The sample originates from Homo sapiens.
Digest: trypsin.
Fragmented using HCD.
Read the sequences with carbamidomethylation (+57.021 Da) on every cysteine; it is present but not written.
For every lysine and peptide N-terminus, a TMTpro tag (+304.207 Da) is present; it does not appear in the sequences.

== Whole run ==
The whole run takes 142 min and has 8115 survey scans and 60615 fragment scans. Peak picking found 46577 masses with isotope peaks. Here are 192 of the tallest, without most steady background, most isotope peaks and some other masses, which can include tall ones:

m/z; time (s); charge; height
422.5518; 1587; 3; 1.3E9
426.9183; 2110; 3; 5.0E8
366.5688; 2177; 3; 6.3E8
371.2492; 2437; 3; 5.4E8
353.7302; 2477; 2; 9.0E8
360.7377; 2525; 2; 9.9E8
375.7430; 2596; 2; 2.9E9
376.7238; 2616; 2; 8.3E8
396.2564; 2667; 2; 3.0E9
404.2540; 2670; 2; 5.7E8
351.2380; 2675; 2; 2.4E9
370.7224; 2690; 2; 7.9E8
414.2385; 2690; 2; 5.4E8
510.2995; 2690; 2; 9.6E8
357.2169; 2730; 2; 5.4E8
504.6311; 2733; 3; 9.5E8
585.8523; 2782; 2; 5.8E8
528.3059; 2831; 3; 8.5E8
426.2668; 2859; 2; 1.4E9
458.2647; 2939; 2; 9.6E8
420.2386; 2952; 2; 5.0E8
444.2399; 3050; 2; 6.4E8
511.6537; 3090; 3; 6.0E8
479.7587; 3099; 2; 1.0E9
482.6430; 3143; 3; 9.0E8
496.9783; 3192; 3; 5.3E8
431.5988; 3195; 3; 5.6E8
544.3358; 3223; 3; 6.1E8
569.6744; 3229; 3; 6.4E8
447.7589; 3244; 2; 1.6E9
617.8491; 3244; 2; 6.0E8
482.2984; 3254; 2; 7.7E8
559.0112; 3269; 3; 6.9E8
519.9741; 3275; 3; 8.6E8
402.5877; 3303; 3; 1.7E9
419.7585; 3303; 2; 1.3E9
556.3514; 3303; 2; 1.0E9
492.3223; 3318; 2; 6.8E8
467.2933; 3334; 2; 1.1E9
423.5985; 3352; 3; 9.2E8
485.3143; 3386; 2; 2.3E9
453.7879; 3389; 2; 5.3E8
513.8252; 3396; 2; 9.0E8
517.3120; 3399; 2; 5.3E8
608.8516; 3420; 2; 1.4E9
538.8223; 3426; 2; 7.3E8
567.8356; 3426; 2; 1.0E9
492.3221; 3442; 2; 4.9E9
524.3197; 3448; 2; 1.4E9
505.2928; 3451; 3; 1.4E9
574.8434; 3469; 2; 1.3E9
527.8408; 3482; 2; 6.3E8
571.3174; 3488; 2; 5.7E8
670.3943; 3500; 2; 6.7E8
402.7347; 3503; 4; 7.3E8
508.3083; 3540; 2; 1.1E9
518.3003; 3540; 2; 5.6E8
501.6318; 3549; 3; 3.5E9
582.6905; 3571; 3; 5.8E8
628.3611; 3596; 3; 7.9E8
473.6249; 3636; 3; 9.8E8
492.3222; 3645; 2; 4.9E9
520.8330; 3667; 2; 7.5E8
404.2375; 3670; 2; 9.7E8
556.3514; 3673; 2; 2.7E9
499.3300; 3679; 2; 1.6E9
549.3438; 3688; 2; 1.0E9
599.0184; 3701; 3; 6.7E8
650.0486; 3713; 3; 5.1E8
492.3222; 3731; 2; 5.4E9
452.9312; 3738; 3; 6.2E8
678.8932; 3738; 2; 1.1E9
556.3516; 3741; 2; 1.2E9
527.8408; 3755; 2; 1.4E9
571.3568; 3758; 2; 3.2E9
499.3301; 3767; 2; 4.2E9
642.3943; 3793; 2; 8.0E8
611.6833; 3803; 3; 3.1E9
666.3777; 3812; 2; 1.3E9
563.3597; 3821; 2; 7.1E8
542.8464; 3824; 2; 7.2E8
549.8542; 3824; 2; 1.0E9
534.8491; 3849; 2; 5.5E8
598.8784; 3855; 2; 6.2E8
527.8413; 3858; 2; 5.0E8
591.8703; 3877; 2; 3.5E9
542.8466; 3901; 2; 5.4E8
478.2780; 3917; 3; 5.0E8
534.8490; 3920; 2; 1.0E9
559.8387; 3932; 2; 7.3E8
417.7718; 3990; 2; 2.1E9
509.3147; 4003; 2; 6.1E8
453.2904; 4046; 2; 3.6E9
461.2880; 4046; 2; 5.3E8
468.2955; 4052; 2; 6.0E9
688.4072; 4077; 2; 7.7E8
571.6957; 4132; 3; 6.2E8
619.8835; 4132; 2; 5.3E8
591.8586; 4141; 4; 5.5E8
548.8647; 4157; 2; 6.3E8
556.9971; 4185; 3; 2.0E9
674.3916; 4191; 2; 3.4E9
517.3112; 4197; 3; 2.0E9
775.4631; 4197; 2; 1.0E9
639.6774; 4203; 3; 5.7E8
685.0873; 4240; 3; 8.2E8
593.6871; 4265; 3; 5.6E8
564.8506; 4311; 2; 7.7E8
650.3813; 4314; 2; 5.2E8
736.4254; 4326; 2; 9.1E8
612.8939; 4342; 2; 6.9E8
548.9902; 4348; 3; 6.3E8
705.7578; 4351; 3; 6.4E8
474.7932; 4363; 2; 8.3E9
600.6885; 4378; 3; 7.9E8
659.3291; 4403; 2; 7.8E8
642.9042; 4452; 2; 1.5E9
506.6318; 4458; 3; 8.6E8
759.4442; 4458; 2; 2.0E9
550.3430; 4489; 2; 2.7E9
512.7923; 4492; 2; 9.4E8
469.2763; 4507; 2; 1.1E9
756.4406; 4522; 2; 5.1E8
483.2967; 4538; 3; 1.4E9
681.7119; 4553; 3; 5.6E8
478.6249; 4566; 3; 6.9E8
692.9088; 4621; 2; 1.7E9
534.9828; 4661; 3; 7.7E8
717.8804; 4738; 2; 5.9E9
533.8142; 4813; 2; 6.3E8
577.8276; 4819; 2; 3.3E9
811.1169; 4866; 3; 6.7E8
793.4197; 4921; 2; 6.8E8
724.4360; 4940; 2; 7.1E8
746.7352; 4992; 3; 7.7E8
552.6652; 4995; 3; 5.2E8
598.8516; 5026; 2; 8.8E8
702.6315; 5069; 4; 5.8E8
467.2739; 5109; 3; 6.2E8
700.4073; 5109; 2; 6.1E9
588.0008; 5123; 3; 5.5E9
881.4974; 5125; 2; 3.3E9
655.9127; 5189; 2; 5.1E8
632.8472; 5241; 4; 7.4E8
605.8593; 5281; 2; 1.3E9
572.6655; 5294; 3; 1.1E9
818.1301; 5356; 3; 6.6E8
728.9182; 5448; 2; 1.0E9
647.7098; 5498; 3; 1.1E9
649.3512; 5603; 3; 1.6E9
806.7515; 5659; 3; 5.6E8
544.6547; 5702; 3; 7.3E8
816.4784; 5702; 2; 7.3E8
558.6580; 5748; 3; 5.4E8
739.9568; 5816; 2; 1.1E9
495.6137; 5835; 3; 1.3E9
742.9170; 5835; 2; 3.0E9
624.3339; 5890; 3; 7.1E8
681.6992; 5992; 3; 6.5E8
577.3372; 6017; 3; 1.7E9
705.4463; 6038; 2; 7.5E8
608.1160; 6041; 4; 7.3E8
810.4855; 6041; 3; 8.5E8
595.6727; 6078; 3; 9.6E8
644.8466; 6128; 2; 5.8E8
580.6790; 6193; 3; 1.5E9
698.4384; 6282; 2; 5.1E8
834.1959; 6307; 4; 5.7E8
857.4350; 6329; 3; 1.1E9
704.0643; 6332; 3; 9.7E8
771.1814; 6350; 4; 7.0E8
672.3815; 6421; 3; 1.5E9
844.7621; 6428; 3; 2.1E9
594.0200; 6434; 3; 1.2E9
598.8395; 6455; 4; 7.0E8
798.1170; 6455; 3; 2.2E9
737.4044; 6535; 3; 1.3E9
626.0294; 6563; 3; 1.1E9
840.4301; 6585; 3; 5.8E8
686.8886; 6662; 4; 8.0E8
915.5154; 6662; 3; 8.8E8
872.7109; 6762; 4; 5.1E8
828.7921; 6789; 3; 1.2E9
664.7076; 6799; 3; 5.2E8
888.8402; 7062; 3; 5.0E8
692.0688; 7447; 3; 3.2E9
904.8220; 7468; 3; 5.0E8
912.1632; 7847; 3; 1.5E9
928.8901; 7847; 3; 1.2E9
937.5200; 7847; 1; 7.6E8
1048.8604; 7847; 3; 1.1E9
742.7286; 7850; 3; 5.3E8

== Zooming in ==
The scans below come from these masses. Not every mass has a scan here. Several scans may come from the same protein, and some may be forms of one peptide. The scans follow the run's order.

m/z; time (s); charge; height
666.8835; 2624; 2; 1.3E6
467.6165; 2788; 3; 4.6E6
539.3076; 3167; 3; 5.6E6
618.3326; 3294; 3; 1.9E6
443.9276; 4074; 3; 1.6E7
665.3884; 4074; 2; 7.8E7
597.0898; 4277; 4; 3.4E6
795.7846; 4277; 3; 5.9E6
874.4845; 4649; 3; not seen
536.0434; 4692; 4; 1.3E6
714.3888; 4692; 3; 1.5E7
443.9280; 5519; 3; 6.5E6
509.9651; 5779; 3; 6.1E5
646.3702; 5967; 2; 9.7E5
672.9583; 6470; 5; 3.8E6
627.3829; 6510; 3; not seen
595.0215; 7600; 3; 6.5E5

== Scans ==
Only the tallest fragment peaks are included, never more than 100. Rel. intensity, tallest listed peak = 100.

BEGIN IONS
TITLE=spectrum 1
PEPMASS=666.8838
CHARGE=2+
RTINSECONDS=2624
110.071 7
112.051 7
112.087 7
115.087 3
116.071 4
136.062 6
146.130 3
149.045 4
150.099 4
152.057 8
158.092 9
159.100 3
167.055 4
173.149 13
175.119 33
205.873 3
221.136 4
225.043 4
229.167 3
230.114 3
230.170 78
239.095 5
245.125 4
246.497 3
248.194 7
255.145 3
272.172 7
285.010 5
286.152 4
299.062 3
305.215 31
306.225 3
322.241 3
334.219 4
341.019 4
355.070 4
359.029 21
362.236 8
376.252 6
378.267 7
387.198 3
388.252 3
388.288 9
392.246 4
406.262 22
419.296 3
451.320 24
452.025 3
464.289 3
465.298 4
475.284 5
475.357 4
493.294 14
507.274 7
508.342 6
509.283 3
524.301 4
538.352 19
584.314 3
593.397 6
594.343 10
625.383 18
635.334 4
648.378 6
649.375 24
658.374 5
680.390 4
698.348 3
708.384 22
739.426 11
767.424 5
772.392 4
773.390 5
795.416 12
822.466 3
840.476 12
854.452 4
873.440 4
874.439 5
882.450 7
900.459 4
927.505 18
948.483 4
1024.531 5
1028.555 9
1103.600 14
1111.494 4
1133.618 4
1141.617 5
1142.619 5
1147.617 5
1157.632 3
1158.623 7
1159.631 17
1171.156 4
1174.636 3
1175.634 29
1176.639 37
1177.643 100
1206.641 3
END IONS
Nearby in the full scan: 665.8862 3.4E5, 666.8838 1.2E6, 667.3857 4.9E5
ID: TSTNSSK
Probability: 0.99
Source protein: Nucleosome-remodeling factor subunit BPTF (BPTF, Q12830)
Fragment ions:
305.215: tag ion
378.267: a1
406.262: b1
451.320: y1
465.298: a2
475.284: b2-H2O
493.294: b2
538.352: y2
594.343: b3
625.383: y3
658.374: p-NH3²⁺
680.390: a4
708.384: b4
739.426: y4
767.424: a5
795.416: b5
822.466: y5-H2O
840.476: y5
854.452: a6
882.450: b6
927.505: y6

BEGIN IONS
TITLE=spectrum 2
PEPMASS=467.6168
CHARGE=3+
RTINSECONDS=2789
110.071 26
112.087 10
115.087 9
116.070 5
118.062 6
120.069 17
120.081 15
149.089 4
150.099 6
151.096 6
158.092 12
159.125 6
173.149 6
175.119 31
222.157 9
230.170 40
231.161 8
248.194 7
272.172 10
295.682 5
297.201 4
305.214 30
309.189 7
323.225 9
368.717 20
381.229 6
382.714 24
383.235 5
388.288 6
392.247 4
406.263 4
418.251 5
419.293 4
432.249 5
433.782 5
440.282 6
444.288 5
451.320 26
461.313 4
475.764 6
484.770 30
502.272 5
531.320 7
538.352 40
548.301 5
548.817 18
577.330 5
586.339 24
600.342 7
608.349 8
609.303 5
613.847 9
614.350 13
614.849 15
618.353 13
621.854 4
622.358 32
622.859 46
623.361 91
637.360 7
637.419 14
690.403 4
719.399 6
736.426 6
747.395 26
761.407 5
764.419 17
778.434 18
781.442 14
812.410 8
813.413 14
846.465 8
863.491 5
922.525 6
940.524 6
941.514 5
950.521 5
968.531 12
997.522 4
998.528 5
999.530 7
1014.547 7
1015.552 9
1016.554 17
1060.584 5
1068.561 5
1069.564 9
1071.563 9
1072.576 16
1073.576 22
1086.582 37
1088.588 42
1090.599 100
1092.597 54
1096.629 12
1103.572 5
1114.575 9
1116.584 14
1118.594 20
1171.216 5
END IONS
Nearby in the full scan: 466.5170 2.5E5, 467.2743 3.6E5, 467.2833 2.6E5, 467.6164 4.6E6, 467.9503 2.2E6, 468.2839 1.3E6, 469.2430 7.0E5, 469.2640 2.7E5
ID: RSSEVSK
Probability: 0.80
Source protein: N-acylneuraminate cytidylyltransferase (CMAS, Q8NFW8), if the peptide is right
Fragment ions:
112.087: imm(R-NH3)
231.161: b1²⁺
305.214: tag ion
309.189: b3-H2O²⁺
382.714: b4²⁺
432.249: b5²⁺
451.320: y1
461.313: b1
475.764: b6²⁺
531.320: b2-NH3
538.352: y2
618.353: b3-NH3
637.419: y3
736.426: a4
747.395: b4-NH3
764.419: b4
846.465: b5-NH3
863.491: b5
922.525: a6
940.524: y6
950.521: b6

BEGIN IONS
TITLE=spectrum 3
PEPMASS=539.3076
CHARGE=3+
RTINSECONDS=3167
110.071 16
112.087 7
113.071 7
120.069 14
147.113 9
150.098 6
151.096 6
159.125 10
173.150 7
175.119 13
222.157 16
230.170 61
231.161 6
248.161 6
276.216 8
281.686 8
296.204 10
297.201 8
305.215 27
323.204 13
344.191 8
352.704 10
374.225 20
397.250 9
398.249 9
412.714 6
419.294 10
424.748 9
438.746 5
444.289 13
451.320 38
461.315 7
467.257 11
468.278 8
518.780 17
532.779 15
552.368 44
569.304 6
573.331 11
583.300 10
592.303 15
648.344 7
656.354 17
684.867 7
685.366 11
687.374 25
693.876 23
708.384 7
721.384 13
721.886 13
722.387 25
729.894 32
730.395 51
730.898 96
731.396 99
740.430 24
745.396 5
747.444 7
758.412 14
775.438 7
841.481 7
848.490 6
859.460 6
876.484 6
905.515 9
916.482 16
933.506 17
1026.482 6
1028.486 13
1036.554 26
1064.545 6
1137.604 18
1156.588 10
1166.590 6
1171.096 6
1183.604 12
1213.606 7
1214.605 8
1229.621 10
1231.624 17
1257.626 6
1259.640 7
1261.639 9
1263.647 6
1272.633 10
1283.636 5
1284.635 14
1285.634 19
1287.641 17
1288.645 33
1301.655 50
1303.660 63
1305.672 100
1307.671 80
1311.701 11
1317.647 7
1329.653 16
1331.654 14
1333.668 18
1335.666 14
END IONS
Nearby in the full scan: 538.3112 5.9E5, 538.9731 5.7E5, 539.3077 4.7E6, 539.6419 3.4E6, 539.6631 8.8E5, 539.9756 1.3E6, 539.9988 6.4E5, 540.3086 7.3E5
ID: RENATGMTK
Probability: 0.99
Source protein: N6-Methyl-AMP deaminase (MAPDA, Q6DHV7)
Fragment ions:
112.087: imm(R-NH3)
231.161: b1²⁺
305.215: tag ion
344.191: b3-NH3²⁺
352.704: b3²⁺
438.746: b5²⁺
451.320: y1
461.315: b1
467.257: b6²⁺
532.779: b7²⁺
552.368: y2
569.304: y8-H2O²⁺
573.331: b2-NH3
583.300: b8²⁺
687.374: b3-NH3
740.430: y4
747.444: a4
758.412: b4-NH3
775.438: b4
841.481: y5
848.490: a5
859.460: b5-NH3
876.484: b5
905.515: a6
916.482: b6-NH3
933.506: b6
1036.554: a7
1064.545: b7

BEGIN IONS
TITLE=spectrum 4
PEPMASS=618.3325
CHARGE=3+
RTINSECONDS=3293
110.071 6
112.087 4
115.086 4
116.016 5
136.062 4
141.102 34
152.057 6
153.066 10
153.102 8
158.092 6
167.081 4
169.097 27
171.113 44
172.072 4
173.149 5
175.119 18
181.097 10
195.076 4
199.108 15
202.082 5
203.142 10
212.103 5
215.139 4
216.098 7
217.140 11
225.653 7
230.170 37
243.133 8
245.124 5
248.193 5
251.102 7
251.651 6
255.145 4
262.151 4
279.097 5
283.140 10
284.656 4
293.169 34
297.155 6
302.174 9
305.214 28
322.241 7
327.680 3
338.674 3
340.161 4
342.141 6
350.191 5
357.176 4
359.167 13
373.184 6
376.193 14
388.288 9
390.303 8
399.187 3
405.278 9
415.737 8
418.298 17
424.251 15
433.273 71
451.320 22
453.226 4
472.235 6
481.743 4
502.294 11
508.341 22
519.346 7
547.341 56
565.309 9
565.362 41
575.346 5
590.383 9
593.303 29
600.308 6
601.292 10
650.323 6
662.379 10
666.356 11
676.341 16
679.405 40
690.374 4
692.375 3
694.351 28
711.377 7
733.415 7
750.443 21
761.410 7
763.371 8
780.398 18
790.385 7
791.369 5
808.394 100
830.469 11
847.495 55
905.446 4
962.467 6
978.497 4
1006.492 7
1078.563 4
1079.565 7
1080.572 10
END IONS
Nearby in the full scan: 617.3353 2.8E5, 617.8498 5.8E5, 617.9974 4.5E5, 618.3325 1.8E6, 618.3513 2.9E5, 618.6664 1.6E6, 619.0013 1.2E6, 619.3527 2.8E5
ID: QCTNPTPANGGK
Probability: 0.99
Source protein: A disintegrin and metalloproteinase with thrombospondin motifs 15 (ADAMTS15, Q8TE58)
Fragment ions:
141.102: PA-CO internal
169.097: PA internal
171.113: PT-CO internal
172.072: NG internal
181.097: PT-H2O internal
199.108: PT internal
212.103: NP internal
216.098: TN internal
283.140: PAN internal
305.214: tag ion
340.161: PANG internal
405.278: a1
415.737: y6-NH3²⁺
424.251: y6²⁺
433.273: b1
451.320: y1
508.341: y2
565.309: a2
565.362: y3
593.303: b2
662.379: y4-NH3
666.356: a3
676.341: b3-H2O
679.405: y4
694.351: b3
733.415: y5-NH3
750.443: y5
780.398: a4
790.385: b4-H2O
791.369: b4-NH3
808.394: b4
830.469: y6-NH3
847.495: y6
905.446: b5
978.497: a6
1006.492: b6

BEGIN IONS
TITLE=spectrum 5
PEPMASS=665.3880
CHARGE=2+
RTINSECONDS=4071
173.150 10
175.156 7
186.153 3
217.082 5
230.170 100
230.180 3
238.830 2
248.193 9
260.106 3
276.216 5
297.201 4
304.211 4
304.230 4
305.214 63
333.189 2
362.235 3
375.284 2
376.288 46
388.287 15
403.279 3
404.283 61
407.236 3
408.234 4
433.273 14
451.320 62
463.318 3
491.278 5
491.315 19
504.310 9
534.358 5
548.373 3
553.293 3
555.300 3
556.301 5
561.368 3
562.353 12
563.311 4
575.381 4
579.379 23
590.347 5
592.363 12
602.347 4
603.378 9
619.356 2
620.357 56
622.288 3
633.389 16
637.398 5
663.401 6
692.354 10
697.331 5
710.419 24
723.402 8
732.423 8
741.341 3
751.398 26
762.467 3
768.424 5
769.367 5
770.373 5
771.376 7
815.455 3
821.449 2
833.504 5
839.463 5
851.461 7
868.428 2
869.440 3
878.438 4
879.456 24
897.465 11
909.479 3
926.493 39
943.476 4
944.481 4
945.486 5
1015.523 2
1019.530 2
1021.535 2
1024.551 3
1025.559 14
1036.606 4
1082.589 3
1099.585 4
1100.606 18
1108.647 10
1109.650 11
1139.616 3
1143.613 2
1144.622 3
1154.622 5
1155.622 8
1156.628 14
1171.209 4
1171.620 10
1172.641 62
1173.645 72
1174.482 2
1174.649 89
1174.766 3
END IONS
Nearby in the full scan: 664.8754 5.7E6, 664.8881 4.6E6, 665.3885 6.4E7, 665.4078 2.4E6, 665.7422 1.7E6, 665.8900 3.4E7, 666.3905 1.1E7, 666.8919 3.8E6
ID: VSAMDAK
Probability: 0.25
Alternatives: VASMDAK, probability 0.10
The peaks leave doubt about the order of one residue pair.
Fragment ions (first sequence):
305.214: tag ion
376.288: a1
404.283: b1
451.320: y1
463.318: a2
491.315: b2
534.358: a3
562.353: b3
620.357: y3-NH3
751.398: y4-NH3
768.424: y4
821.449: y5-H2O
839.463: y5
851.461: a6
879.456: b6
926.493: y6

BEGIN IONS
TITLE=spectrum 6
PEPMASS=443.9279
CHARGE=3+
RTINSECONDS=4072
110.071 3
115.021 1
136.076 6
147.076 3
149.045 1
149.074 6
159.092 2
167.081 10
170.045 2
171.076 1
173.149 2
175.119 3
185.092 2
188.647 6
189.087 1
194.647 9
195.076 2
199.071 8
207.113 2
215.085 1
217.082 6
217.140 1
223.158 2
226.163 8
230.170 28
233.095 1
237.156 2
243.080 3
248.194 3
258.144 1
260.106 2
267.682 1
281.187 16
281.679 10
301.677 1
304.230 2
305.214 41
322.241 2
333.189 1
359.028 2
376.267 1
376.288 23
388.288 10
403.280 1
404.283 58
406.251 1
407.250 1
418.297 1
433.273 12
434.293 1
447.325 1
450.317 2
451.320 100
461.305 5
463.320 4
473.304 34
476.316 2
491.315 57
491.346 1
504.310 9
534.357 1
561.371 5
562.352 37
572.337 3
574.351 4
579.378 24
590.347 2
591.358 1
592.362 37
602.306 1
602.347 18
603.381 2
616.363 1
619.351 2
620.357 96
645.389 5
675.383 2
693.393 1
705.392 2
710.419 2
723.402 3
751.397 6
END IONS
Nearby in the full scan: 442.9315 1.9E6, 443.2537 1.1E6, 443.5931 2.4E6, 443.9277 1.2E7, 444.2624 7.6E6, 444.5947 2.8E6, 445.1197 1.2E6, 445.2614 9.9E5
ID: VASMDAK
Probability: 0.60
Alternatives: VSAMDAK, probability 0.05
The peaks leave doubt about the order of one residue pair.
Source protein: NAC-alpha domain-containing protein 1 (NACAD, O15069), if the peptide is right
Fragment ions (first sequence):
226.163: y1²⁺
305.214: tag ion
376.288: a1
404.283: b1
434.293: y1-NH3
447.325: a2
451.320: y1
534.357: a3
562.352: b3
620.357: y3-NH3
675.383: b4-H2O
693.393: b4
751.397: y4-NH3

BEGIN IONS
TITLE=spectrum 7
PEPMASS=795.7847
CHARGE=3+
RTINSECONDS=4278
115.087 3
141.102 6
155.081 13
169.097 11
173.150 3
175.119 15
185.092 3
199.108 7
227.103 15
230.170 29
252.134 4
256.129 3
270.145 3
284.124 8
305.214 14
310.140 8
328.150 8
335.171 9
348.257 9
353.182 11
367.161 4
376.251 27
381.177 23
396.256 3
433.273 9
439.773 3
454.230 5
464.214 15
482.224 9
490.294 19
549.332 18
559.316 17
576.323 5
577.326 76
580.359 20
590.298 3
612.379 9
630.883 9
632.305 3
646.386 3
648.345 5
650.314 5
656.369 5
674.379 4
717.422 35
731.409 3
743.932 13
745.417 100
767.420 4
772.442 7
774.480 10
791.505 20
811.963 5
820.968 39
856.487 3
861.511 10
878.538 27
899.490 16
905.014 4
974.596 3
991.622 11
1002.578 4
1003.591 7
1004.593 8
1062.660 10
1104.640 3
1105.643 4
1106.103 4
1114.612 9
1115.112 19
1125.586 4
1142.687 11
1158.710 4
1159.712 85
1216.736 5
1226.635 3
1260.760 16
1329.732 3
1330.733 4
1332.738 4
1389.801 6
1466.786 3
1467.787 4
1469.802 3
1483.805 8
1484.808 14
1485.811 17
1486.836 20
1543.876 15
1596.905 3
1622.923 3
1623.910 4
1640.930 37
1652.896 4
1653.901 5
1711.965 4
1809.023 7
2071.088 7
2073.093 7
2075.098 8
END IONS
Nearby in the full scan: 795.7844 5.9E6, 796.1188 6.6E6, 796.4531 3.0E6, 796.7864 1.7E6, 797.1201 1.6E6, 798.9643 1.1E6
ID: AGGSPAPGPETPAISPSKR
Probability: 0.99
Source protein: Deoxyuridine 5'-triphosphate nucleotidohydrolase, mitochondrial (DUT, P33316)
Fragment ions:
141.102: PA-CO internal
155.081: PG internal
169.097: PA internal
175.119: y1
185.092: SP internal
199.108: TP internal
227.103: PE internal
252.134: PGP internal
256.129: SPA internal
270.145: TPA internal
284.124: GPE internal
305.214: tag ion
310.140: PET-H2O internal
328.150: PET internal
348.257: a1
353.182: SPAP internal
376.251: b1
381.177: PGPE internal
396.256: y4²⁺
433.273: b2
439.773: y5²⁺
482.224: PGPET internal
490.294: b3
549.332: a4
559.316: b4-H2O
577.326: b4
580.359: y8²⁺
630.883: y9²⁺
646.386: a5
656.369: b5-H2O
674.379: b5
717.422: a6
743.932: y11²⁺
745.417: b6
772.442: y12²⁺
774.480: y4-NH3
791.505: y4
811.963: y13-H2O²⁺
820.968: y13²⁺
856.487: y14²⁺
861.511: y5-NH3
878.538: y5
899.490: b8
905.014: y15²⁺
974.596: y6-NH3
991.622: y6
1062.660: y7
1125.586: b10
1142.687: y8-NH3
1159.712: y8
1226.635: b11
1260.760: y9
1389.801: y10
1543.876: y12
1622.923: y13-H2O
1623.910: y13-NH3
1640.930: y13
1711.965: y14
1809.023: y15

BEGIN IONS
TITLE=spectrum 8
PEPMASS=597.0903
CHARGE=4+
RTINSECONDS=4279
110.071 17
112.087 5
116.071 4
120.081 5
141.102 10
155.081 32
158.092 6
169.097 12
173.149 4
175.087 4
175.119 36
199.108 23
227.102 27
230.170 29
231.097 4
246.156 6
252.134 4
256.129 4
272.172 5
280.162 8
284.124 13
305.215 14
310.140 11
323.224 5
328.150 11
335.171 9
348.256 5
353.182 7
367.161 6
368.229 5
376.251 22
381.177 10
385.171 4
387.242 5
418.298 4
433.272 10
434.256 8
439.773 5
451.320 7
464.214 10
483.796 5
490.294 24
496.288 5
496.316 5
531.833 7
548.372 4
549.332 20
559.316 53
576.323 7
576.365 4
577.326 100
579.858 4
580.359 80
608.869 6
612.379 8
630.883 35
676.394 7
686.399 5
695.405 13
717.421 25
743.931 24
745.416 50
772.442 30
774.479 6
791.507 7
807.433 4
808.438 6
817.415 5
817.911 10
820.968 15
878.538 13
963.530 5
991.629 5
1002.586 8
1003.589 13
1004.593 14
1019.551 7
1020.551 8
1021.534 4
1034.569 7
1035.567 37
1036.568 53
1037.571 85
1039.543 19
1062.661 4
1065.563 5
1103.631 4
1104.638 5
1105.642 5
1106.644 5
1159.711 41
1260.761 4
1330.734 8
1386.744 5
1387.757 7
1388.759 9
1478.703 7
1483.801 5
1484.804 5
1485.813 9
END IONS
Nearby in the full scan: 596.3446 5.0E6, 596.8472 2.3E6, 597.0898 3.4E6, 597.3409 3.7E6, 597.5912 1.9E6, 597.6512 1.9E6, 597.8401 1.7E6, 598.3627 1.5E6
The same neutral mass as scan 7, in a different charge state and at about the same time. Recurring here: scan 7's y7, y8, y8²⁺, y9, y9²⁺, y11²⁺, y12²⁺ and y13²⁺.
ID: AGGSPAPGPETPAISPSKR
Probability: 0.99
Source protein: Deoxyuridine 5'-triphosphate nucleotidohydrolase, mitochondrial (DUT, P33316)
Fragment ions:
112.087: imm(R-NH3)
141.102: PA-CO internal
155.081: PG internal
158.092: y1-NH3
169.097: PA internal
175.119: y1
199.108: TP internal
227.102: PE internal
231.097: ET internal
252.134: PGP internal
256.129: SPA internal
284.124: GPE internal
305.215: tag ion
310.140: PET-H2O internal
328.150: PET internal
348.256: a1
353.182: SPAP internal
376.251: b1
381.177: PGPE internal
385.171: GPET internal
387.242: y8³⁺
433.272: b2
439.773: y5²⁺
490.294: b3
496.288: y11³⁺
496.316: y6²⁺
531.833: y7²⁺
549.332: a4
559.316: b4-H2O
577.326: b4
580.359: y8²⁺
630.883: y9²⁺
686.399: y10-H2O²⁺
695.405: y10²⁺
717.421: a6
743.931: y11²⁺
745.416: b6
772.442: y12²⁺
774.479: y4-NH3
791.507: y4
820.968: y13²⁺
878.538: y5
991.629: y6
1062.661: y7
1159.711: y8
1260.761: y9

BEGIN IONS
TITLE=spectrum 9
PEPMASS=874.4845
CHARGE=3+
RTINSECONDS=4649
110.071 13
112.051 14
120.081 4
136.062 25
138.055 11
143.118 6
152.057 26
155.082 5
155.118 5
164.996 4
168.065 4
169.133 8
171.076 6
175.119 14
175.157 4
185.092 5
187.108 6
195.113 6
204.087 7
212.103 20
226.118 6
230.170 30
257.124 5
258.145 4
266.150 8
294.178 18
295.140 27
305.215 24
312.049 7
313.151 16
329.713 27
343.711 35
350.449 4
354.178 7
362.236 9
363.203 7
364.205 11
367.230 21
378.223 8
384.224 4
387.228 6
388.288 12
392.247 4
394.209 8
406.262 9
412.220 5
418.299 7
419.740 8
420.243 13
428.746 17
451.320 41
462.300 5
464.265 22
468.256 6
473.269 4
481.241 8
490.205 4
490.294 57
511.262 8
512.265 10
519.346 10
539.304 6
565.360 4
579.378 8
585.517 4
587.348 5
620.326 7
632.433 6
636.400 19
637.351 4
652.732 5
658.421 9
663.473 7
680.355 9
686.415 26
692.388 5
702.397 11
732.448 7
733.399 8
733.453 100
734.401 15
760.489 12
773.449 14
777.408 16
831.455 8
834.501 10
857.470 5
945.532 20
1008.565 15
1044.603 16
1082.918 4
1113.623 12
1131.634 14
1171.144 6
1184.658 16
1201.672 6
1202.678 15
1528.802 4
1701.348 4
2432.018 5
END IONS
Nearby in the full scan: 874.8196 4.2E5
ID: GQPVSTAVSAPNTVSSTPGQK
Probability: 0.99
Source protein: Nucleosome-remodeling factor subunit BPTF (BPTF, Q12830)
Fragment ions:
258.145: AVS internal
295.140: PNT-H2O internal
305.215: tag ion
313.151: PNT internal
362.236: b1
367.230: y4²⁺
412.220: QPVS internal
451.320: y1
462.300: a2
473.269: b2-NH3
490.294: b2
579.378: y2
587.348: b3
636.400: y3
658.421: a4
686.415: b4
733.453: y4
773.449: b5
834.501: y5
857.470: b6-NH3
945.532: b7
1008.565: y7
1044.603: b8
1113.623: b9-H2O
1131.634: b9
1184.658: b10-H2O
1202.678: b10

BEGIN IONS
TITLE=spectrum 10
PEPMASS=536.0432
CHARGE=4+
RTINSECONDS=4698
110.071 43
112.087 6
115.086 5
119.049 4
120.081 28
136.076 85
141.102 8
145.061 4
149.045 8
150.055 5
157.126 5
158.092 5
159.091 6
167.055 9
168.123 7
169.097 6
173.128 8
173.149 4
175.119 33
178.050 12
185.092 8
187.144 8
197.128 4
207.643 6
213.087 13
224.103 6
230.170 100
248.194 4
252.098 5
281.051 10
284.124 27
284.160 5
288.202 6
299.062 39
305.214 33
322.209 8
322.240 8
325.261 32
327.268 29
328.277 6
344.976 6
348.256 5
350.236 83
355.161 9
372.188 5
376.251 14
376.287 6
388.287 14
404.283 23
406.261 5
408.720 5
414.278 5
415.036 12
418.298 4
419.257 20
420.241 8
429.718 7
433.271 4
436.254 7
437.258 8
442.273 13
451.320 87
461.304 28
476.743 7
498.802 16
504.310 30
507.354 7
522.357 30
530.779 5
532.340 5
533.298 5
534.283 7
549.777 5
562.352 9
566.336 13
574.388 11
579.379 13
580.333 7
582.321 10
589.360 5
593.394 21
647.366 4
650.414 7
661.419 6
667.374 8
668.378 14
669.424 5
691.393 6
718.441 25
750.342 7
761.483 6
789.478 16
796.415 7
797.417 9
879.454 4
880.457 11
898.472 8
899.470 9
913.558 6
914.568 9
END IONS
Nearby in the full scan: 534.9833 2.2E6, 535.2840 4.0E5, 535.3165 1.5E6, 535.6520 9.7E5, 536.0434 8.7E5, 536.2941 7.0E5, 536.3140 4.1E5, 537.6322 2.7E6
ID: VGLSGAPADACSTAQK
Probability: 0.99
Source protein: N-acylneuraminate cytidylyltransferase (CMAS, Q8NFW8)
Fragment ions:
305.214: tag ion
376.287: a1
404.283: b1
451.320: y1
461.304: b2
562.352: y2-NH3
574.388: b3
579.379: y2
650.414: y3
661.419: b4
718.441: b5
761.483: a6
789.478: b6

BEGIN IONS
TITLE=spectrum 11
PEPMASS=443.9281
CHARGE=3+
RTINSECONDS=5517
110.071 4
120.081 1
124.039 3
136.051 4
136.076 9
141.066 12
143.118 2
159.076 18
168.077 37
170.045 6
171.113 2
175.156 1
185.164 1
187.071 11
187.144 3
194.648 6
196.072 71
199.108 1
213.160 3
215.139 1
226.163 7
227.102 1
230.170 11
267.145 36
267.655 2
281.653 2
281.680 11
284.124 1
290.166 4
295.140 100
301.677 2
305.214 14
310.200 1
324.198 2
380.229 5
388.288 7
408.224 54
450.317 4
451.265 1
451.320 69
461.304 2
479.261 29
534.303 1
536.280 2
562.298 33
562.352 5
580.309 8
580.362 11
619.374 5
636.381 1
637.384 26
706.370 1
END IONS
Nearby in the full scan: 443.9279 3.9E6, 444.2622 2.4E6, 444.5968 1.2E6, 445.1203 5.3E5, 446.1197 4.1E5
ID: VASMDAK
Probability: 0.60
Source protein: NAC-alpha domain-containing protein 1 (NACAD, O15069), if the peptide is right
Fragment ions:
226.163: y1²⁺
305.214: tag ion
451.320: y1
562.352: b3
619.374: y3-H2O
637.384: y3

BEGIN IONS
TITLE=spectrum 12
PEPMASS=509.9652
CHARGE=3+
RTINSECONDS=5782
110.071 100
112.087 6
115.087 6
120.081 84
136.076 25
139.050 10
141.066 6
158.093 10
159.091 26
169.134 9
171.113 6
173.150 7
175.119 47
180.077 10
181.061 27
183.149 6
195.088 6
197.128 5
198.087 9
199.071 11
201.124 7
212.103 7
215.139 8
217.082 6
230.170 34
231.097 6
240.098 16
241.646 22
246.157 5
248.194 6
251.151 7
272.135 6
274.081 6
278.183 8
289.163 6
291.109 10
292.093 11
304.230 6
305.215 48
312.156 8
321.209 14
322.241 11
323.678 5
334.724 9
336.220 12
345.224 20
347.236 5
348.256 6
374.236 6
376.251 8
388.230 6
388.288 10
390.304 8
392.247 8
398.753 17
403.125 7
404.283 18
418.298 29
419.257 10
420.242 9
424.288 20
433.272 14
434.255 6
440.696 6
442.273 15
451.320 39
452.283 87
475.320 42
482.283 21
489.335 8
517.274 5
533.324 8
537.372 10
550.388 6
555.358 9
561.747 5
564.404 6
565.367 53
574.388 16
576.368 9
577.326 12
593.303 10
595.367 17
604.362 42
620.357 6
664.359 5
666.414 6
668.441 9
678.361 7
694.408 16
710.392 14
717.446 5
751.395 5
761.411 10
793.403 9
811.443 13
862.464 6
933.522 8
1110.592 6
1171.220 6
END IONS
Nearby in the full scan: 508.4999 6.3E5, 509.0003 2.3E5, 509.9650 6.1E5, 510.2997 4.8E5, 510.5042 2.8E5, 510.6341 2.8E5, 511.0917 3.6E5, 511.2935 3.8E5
ID: LGELTDLHGLR
Probability: 0.99
Source protein: Protein unc-13 homolog D (UNC13D, Q70J99)
Fragment ions:
110.071: imm(H)
112.087: imm(R-NH3)
158.093: y1-NH3
175.119: y1
241.646: y4²⁺
305.215: tag ion
345.224: y3
390.304: a1
418.298: b1
475.320: b2
482.283: y4
576.368: a3
595.367: y5
604.362: b3
710.392: y6
717.446: b4
811.443: y7
933.522: b6
1110.592: y10

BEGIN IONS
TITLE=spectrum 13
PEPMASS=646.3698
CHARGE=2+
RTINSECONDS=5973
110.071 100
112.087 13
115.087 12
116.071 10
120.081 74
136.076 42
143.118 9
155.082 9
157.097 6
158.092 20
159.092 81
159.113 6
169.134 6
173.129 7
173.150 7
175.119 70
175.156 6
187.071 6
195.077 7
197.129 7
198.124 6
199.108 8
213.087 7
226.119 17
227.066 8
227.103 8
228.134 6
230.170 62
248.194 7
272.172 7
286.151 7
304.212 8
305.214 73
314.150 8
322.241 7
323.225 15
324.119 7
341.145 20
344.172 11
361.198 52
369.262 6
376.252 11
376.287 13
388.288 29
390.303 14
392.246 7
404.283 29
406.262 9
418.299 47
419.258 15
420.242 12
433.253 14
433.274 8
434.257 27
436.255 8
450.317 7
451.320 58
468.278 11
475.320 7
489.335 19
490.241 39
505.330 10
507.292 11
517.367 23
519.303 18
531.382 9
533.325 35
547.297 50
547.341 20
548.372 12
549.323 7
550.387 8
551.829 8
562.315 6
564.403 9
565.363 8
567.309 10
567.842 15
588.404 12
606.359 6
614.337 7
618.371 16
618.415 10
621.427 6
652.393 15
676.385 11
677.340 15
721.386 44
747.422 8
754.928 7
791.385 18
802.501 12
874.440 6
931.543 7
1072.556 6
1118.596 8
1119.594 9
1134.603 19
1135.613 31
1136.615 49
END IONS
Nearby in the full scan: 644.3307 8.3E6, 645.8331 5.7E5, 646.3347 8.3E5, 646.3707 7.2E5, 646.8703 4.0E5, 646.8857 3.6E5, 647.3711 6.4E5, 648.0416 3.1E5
ID: LAVVDEWR
Probability: 0.99
Source protein: N-acylneuraminate cytidylyltransferase (CMAS, Q8NFW8)
Fragment ions:
112.087: imm(R-NH3)
158.092: y1-NH3
159.092: imm(W)
175.119: y1
305.214: tag ion
344.172: y2-NH3
361.198: y2
390.303: a1
418.299: b1
489.335: b2
490.241: y3
588.404: b3
802.501: b5
874.440: y7
931.543: b6

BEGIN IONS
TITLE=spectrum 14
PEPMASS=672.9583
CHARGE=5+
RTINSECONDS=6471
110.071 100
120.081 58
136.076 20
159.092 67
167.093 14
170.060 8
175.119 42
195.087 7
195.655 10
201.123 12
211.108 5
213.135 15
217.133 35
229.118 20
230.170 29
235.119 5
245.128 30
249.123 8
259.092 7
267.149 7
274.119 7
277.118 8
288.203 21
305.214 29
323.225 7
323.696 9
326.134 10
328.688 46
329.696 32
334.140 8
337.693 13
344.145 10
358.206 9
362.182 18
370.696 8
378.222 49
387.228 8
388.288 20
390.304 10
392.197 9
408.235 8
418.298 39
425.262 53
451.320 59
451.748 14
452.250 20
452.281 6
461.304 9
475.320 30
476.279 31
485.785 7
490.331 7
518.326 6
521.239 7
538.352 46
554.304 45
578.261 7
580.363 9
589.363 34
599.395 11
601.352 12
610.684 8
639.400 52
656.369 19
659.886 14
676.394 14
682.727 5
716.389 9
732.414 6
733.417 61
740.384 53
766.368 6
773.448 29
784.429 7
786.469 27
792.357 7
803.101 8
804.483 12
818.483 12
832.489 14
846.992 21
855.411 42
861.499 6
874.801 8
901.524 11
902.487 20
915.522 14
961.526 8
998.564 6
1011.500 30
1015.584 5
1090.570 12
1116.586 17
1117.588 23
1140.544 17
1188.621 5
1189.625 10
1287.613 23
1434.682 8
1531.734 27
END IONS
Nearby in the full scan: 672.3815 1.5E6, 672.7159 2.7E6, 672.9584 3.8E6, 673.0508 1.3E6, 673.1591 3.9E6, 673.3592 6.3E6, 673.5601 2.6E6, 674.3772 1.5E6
ID: IGNSGVEEIKGHPFFEGVDWEHIR
Probability: 0.99
Source protein: Serine/threonine-protein kinase 38-like (STK38L, Q9Y2H1)
Fragment ions:
110.071: imm(H)
120.081: imm(F)
159.092: imm(W)
167.093: GH-CO internal
175.119: y1
195.087: GH internal
201.123: VE-CO internal
211.108: VE-H2O internal
213.135: y3²⁺
217.133: PF-CO internal
229.118: VE internal
235.119: HP internal
245.128: PF internal
249.123: FE-CO internal
259.092: EE internal
277.118: FE internal
288.203: y2
305.214: tag ion
334.140: FEG internal
362.182: y5-NH3²⁺
370.696: y5²⁺
390.304: a1
392.197: PFF internal
408.235: y3-NH3
418.298: b1
425.262: y3
475.320: b2
490.331: KG internal
521.239: PFFE internal
554.304: y4
578.261: PFFEG internal
589.363: b3
610.684: b12³⁺
676.394: b4
716.389: b5-NH3
733.417: b5
740.384: y5
766.368: y12²⁺
803.101: b17³⁺
804.483: EEIK internal
818.483: b10²⁺
832.489: b6
846.992: b11²⁺
855.411: y6
915.522: b12²⁺
961.526: b7
1011.500: y8
1090.570: b8
1140.544: y9
1287.613: y10
1434.682: y11
1531.734: y12

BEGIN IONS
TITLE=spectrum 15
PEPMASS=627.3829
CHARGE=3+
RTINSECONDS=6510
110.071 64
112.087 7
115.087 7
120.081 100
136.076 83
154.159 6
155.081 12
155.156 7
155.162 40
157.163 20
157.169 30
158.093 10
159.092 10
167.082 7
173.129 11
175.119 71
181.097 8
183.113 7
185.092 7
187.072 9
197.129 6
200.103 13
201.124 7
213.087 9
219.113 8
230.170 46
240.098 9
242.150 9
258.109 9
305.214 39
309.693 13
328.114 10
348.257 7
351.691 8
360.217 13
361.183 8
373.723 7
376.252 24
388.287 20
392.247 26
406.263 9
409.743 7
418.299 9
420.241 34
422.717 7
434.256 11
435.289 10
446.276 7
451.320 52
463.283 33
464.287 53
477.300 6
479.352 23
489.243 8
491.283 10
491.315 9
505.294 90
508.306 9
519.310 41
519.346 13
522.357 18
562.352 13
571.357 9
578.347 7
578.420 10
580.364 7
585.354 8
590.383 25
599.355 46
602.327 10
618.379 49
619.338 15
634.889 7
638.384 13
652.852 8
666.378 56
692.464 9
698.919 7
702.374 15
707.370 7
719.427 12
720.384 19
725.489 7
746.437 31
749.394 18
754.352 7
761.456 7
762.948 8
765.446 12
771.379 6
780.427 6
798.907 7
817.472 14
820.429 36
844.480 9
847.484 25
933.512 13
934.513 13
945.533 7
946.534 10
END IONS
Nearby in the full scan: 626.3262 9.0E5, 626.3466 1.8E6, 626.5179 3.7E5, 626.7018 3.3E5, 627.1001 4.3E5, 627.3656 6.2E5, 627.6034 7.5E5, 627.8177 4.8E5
ID: TLAEQLEVGIAK
Probability: 0.90
Source protein: Protein unc-13 homolog D (UNC13D, Q70J99)
Fragment ions:
305.214: tag ion
406.263: b1
451.320: y1
519.346: b2
522.357: y2
590.383: b3
692.464: y4
719.427: b4
847.484: b5
Looks chimeric with: AELQAQIAFLQGER, 3+, precursor 626.69. Ions: y1 175.119, y3 361.183, y4 489.243, b2 505.294, y5 602.327, b3 618.379, b4 746.437, y6 749.394, b5 817.472, y7 820.429, y8 933.512, b6 945.533

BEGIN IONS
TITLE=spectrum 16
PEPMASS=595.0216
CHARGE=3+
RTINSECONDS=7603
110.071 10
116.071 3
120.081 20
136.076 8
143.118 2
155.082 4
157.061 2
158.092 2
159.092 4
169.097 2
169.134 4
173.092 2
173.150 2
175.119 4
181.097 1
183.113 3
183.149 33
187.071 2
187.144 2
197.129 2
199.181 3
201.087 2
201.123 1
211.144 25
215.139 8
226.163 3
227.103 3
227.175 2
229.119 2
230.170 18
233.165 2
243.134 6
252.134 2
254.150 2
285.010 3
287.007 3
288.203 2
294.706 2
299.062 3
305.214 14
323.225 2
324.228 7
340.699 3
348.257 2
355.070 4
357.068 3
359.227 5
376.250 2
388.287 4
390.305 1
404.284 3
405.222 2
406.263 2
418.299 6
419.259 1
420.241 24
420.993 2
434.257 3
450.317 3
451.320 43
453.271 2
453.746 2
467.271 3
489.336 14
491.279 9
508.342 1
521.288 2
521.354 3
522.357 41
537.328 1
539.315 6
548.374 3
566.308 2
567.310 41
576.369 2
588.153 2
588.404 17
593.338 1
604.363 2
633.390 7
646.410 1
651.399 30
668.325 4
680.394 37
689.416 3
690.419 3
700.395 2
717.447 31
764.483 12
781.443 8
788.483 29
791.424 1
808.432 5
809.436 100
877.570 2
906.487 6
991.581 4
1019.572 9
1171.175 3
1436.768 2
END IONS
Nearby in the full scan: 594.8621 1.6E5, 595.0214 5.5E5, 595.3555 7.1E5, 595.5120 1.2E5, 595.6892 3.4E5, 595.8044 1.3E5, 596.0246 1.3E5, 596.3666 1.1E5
ID: DFLEPLLEAK
Probability: 0.99
Source protein: N6-Methyl-AMP deaminase (MAPDA, Q6DHV7)
Fragment ions:
120.081: imm(F)
173.092: EA-CO internal
183.149: PL-CO internal
199.181: LL-CO internal
201.087: EA internal
211.144: PL internal
215.139: LE-CO internal
226.163: y1²⁺
227.103: EP internal
227.175: LL internal
243.134: LE internal
305.214: tag ion
324.228: PLL internal
420.241: b1
451.320: y1
453.271: LEPL internal
522.357: y2
539.315: a2
567.310: b2
633.390: y3-H2O
651.399: y3
680.394: b3
764.483: y4
781.443: a4
791.424: b4-H2O
809.436: b4
877.570: y5
906.487: b5
991.581: a6
1019.572: b6

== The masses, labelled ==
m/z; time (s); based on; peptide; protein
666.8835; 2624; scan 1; TSTNSSK; BPTF
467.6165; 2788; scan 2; RSSEVSK (uncertain); CMAS, if the peptide is right
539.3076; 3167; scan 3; RENATGMTK; MAPDA
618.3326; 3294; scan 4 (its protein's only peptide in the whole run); QCTNPTPANGGK; ADAMTS15 (rests on one peptide)
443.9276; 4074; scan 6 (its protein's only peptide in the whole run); VASMDAK (uncertain); NACAD, if the peptide is right (rests on one peptide)
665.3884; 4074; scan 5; VSAMDAK (only a guess); -
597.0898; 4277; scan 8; AGGSPAPGPETPAISPSKR; DUT
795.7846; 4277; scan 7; AGGSPAPGPETPAISPSKR; DUT
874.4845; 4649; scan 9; GQPVSTAVSAPNTVSSTPGQK; BPTF
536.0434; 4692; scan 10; VGLSGAPADACSTAQK; CMAS
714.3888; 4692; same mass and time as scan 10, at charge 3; VGLSGAPADACSTAQK; CMAS
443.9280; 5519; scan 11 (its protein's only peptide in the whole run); VASMDAK (uncertain); NACAD, if the peptide is right (rests on one peptide)
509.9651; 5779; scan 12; LGELTDLHGLR; UNC13D
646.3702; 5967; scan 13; LAVVDEWR; CMAS
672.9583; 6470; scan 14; IGNSGVEEIKGHPFFEGVDWEHIR; STK38L
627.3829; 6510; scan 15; TLAEQLEVGIAK; UNC13D
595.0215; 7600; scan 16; DFLEPLLEAK; MAPDA

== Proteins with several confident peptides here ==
- Scans 1 and 9: 2 peptides of Nucleosome-remodeling factor subunit BPTF (BPTF, Q12830). These scans cover residues 1220-1226 and 2225-2245 of its 3046 residues.
- Scans 3 and 16: 2 peptides of N6-Methyl-AMP deaminase (MAPDA, Q6DHV7). These scans cover residues 110-118 and 190-199 of its 355 residues.
- Scans 10 and 13: 2 peptides of N-acylneuraminate cytidylyltransferase (CMAS, Q8NFW8). These scans cover residues 351-358 and 384-399 of its 434 residues. Scan 2 may belong here too.
- Scans 12 and 15: 2 peptides of Protein unc-13 homolog D (UNC13D, Q70J99). These scans cover residues 217-227 and 762-773 of its 1090 residues.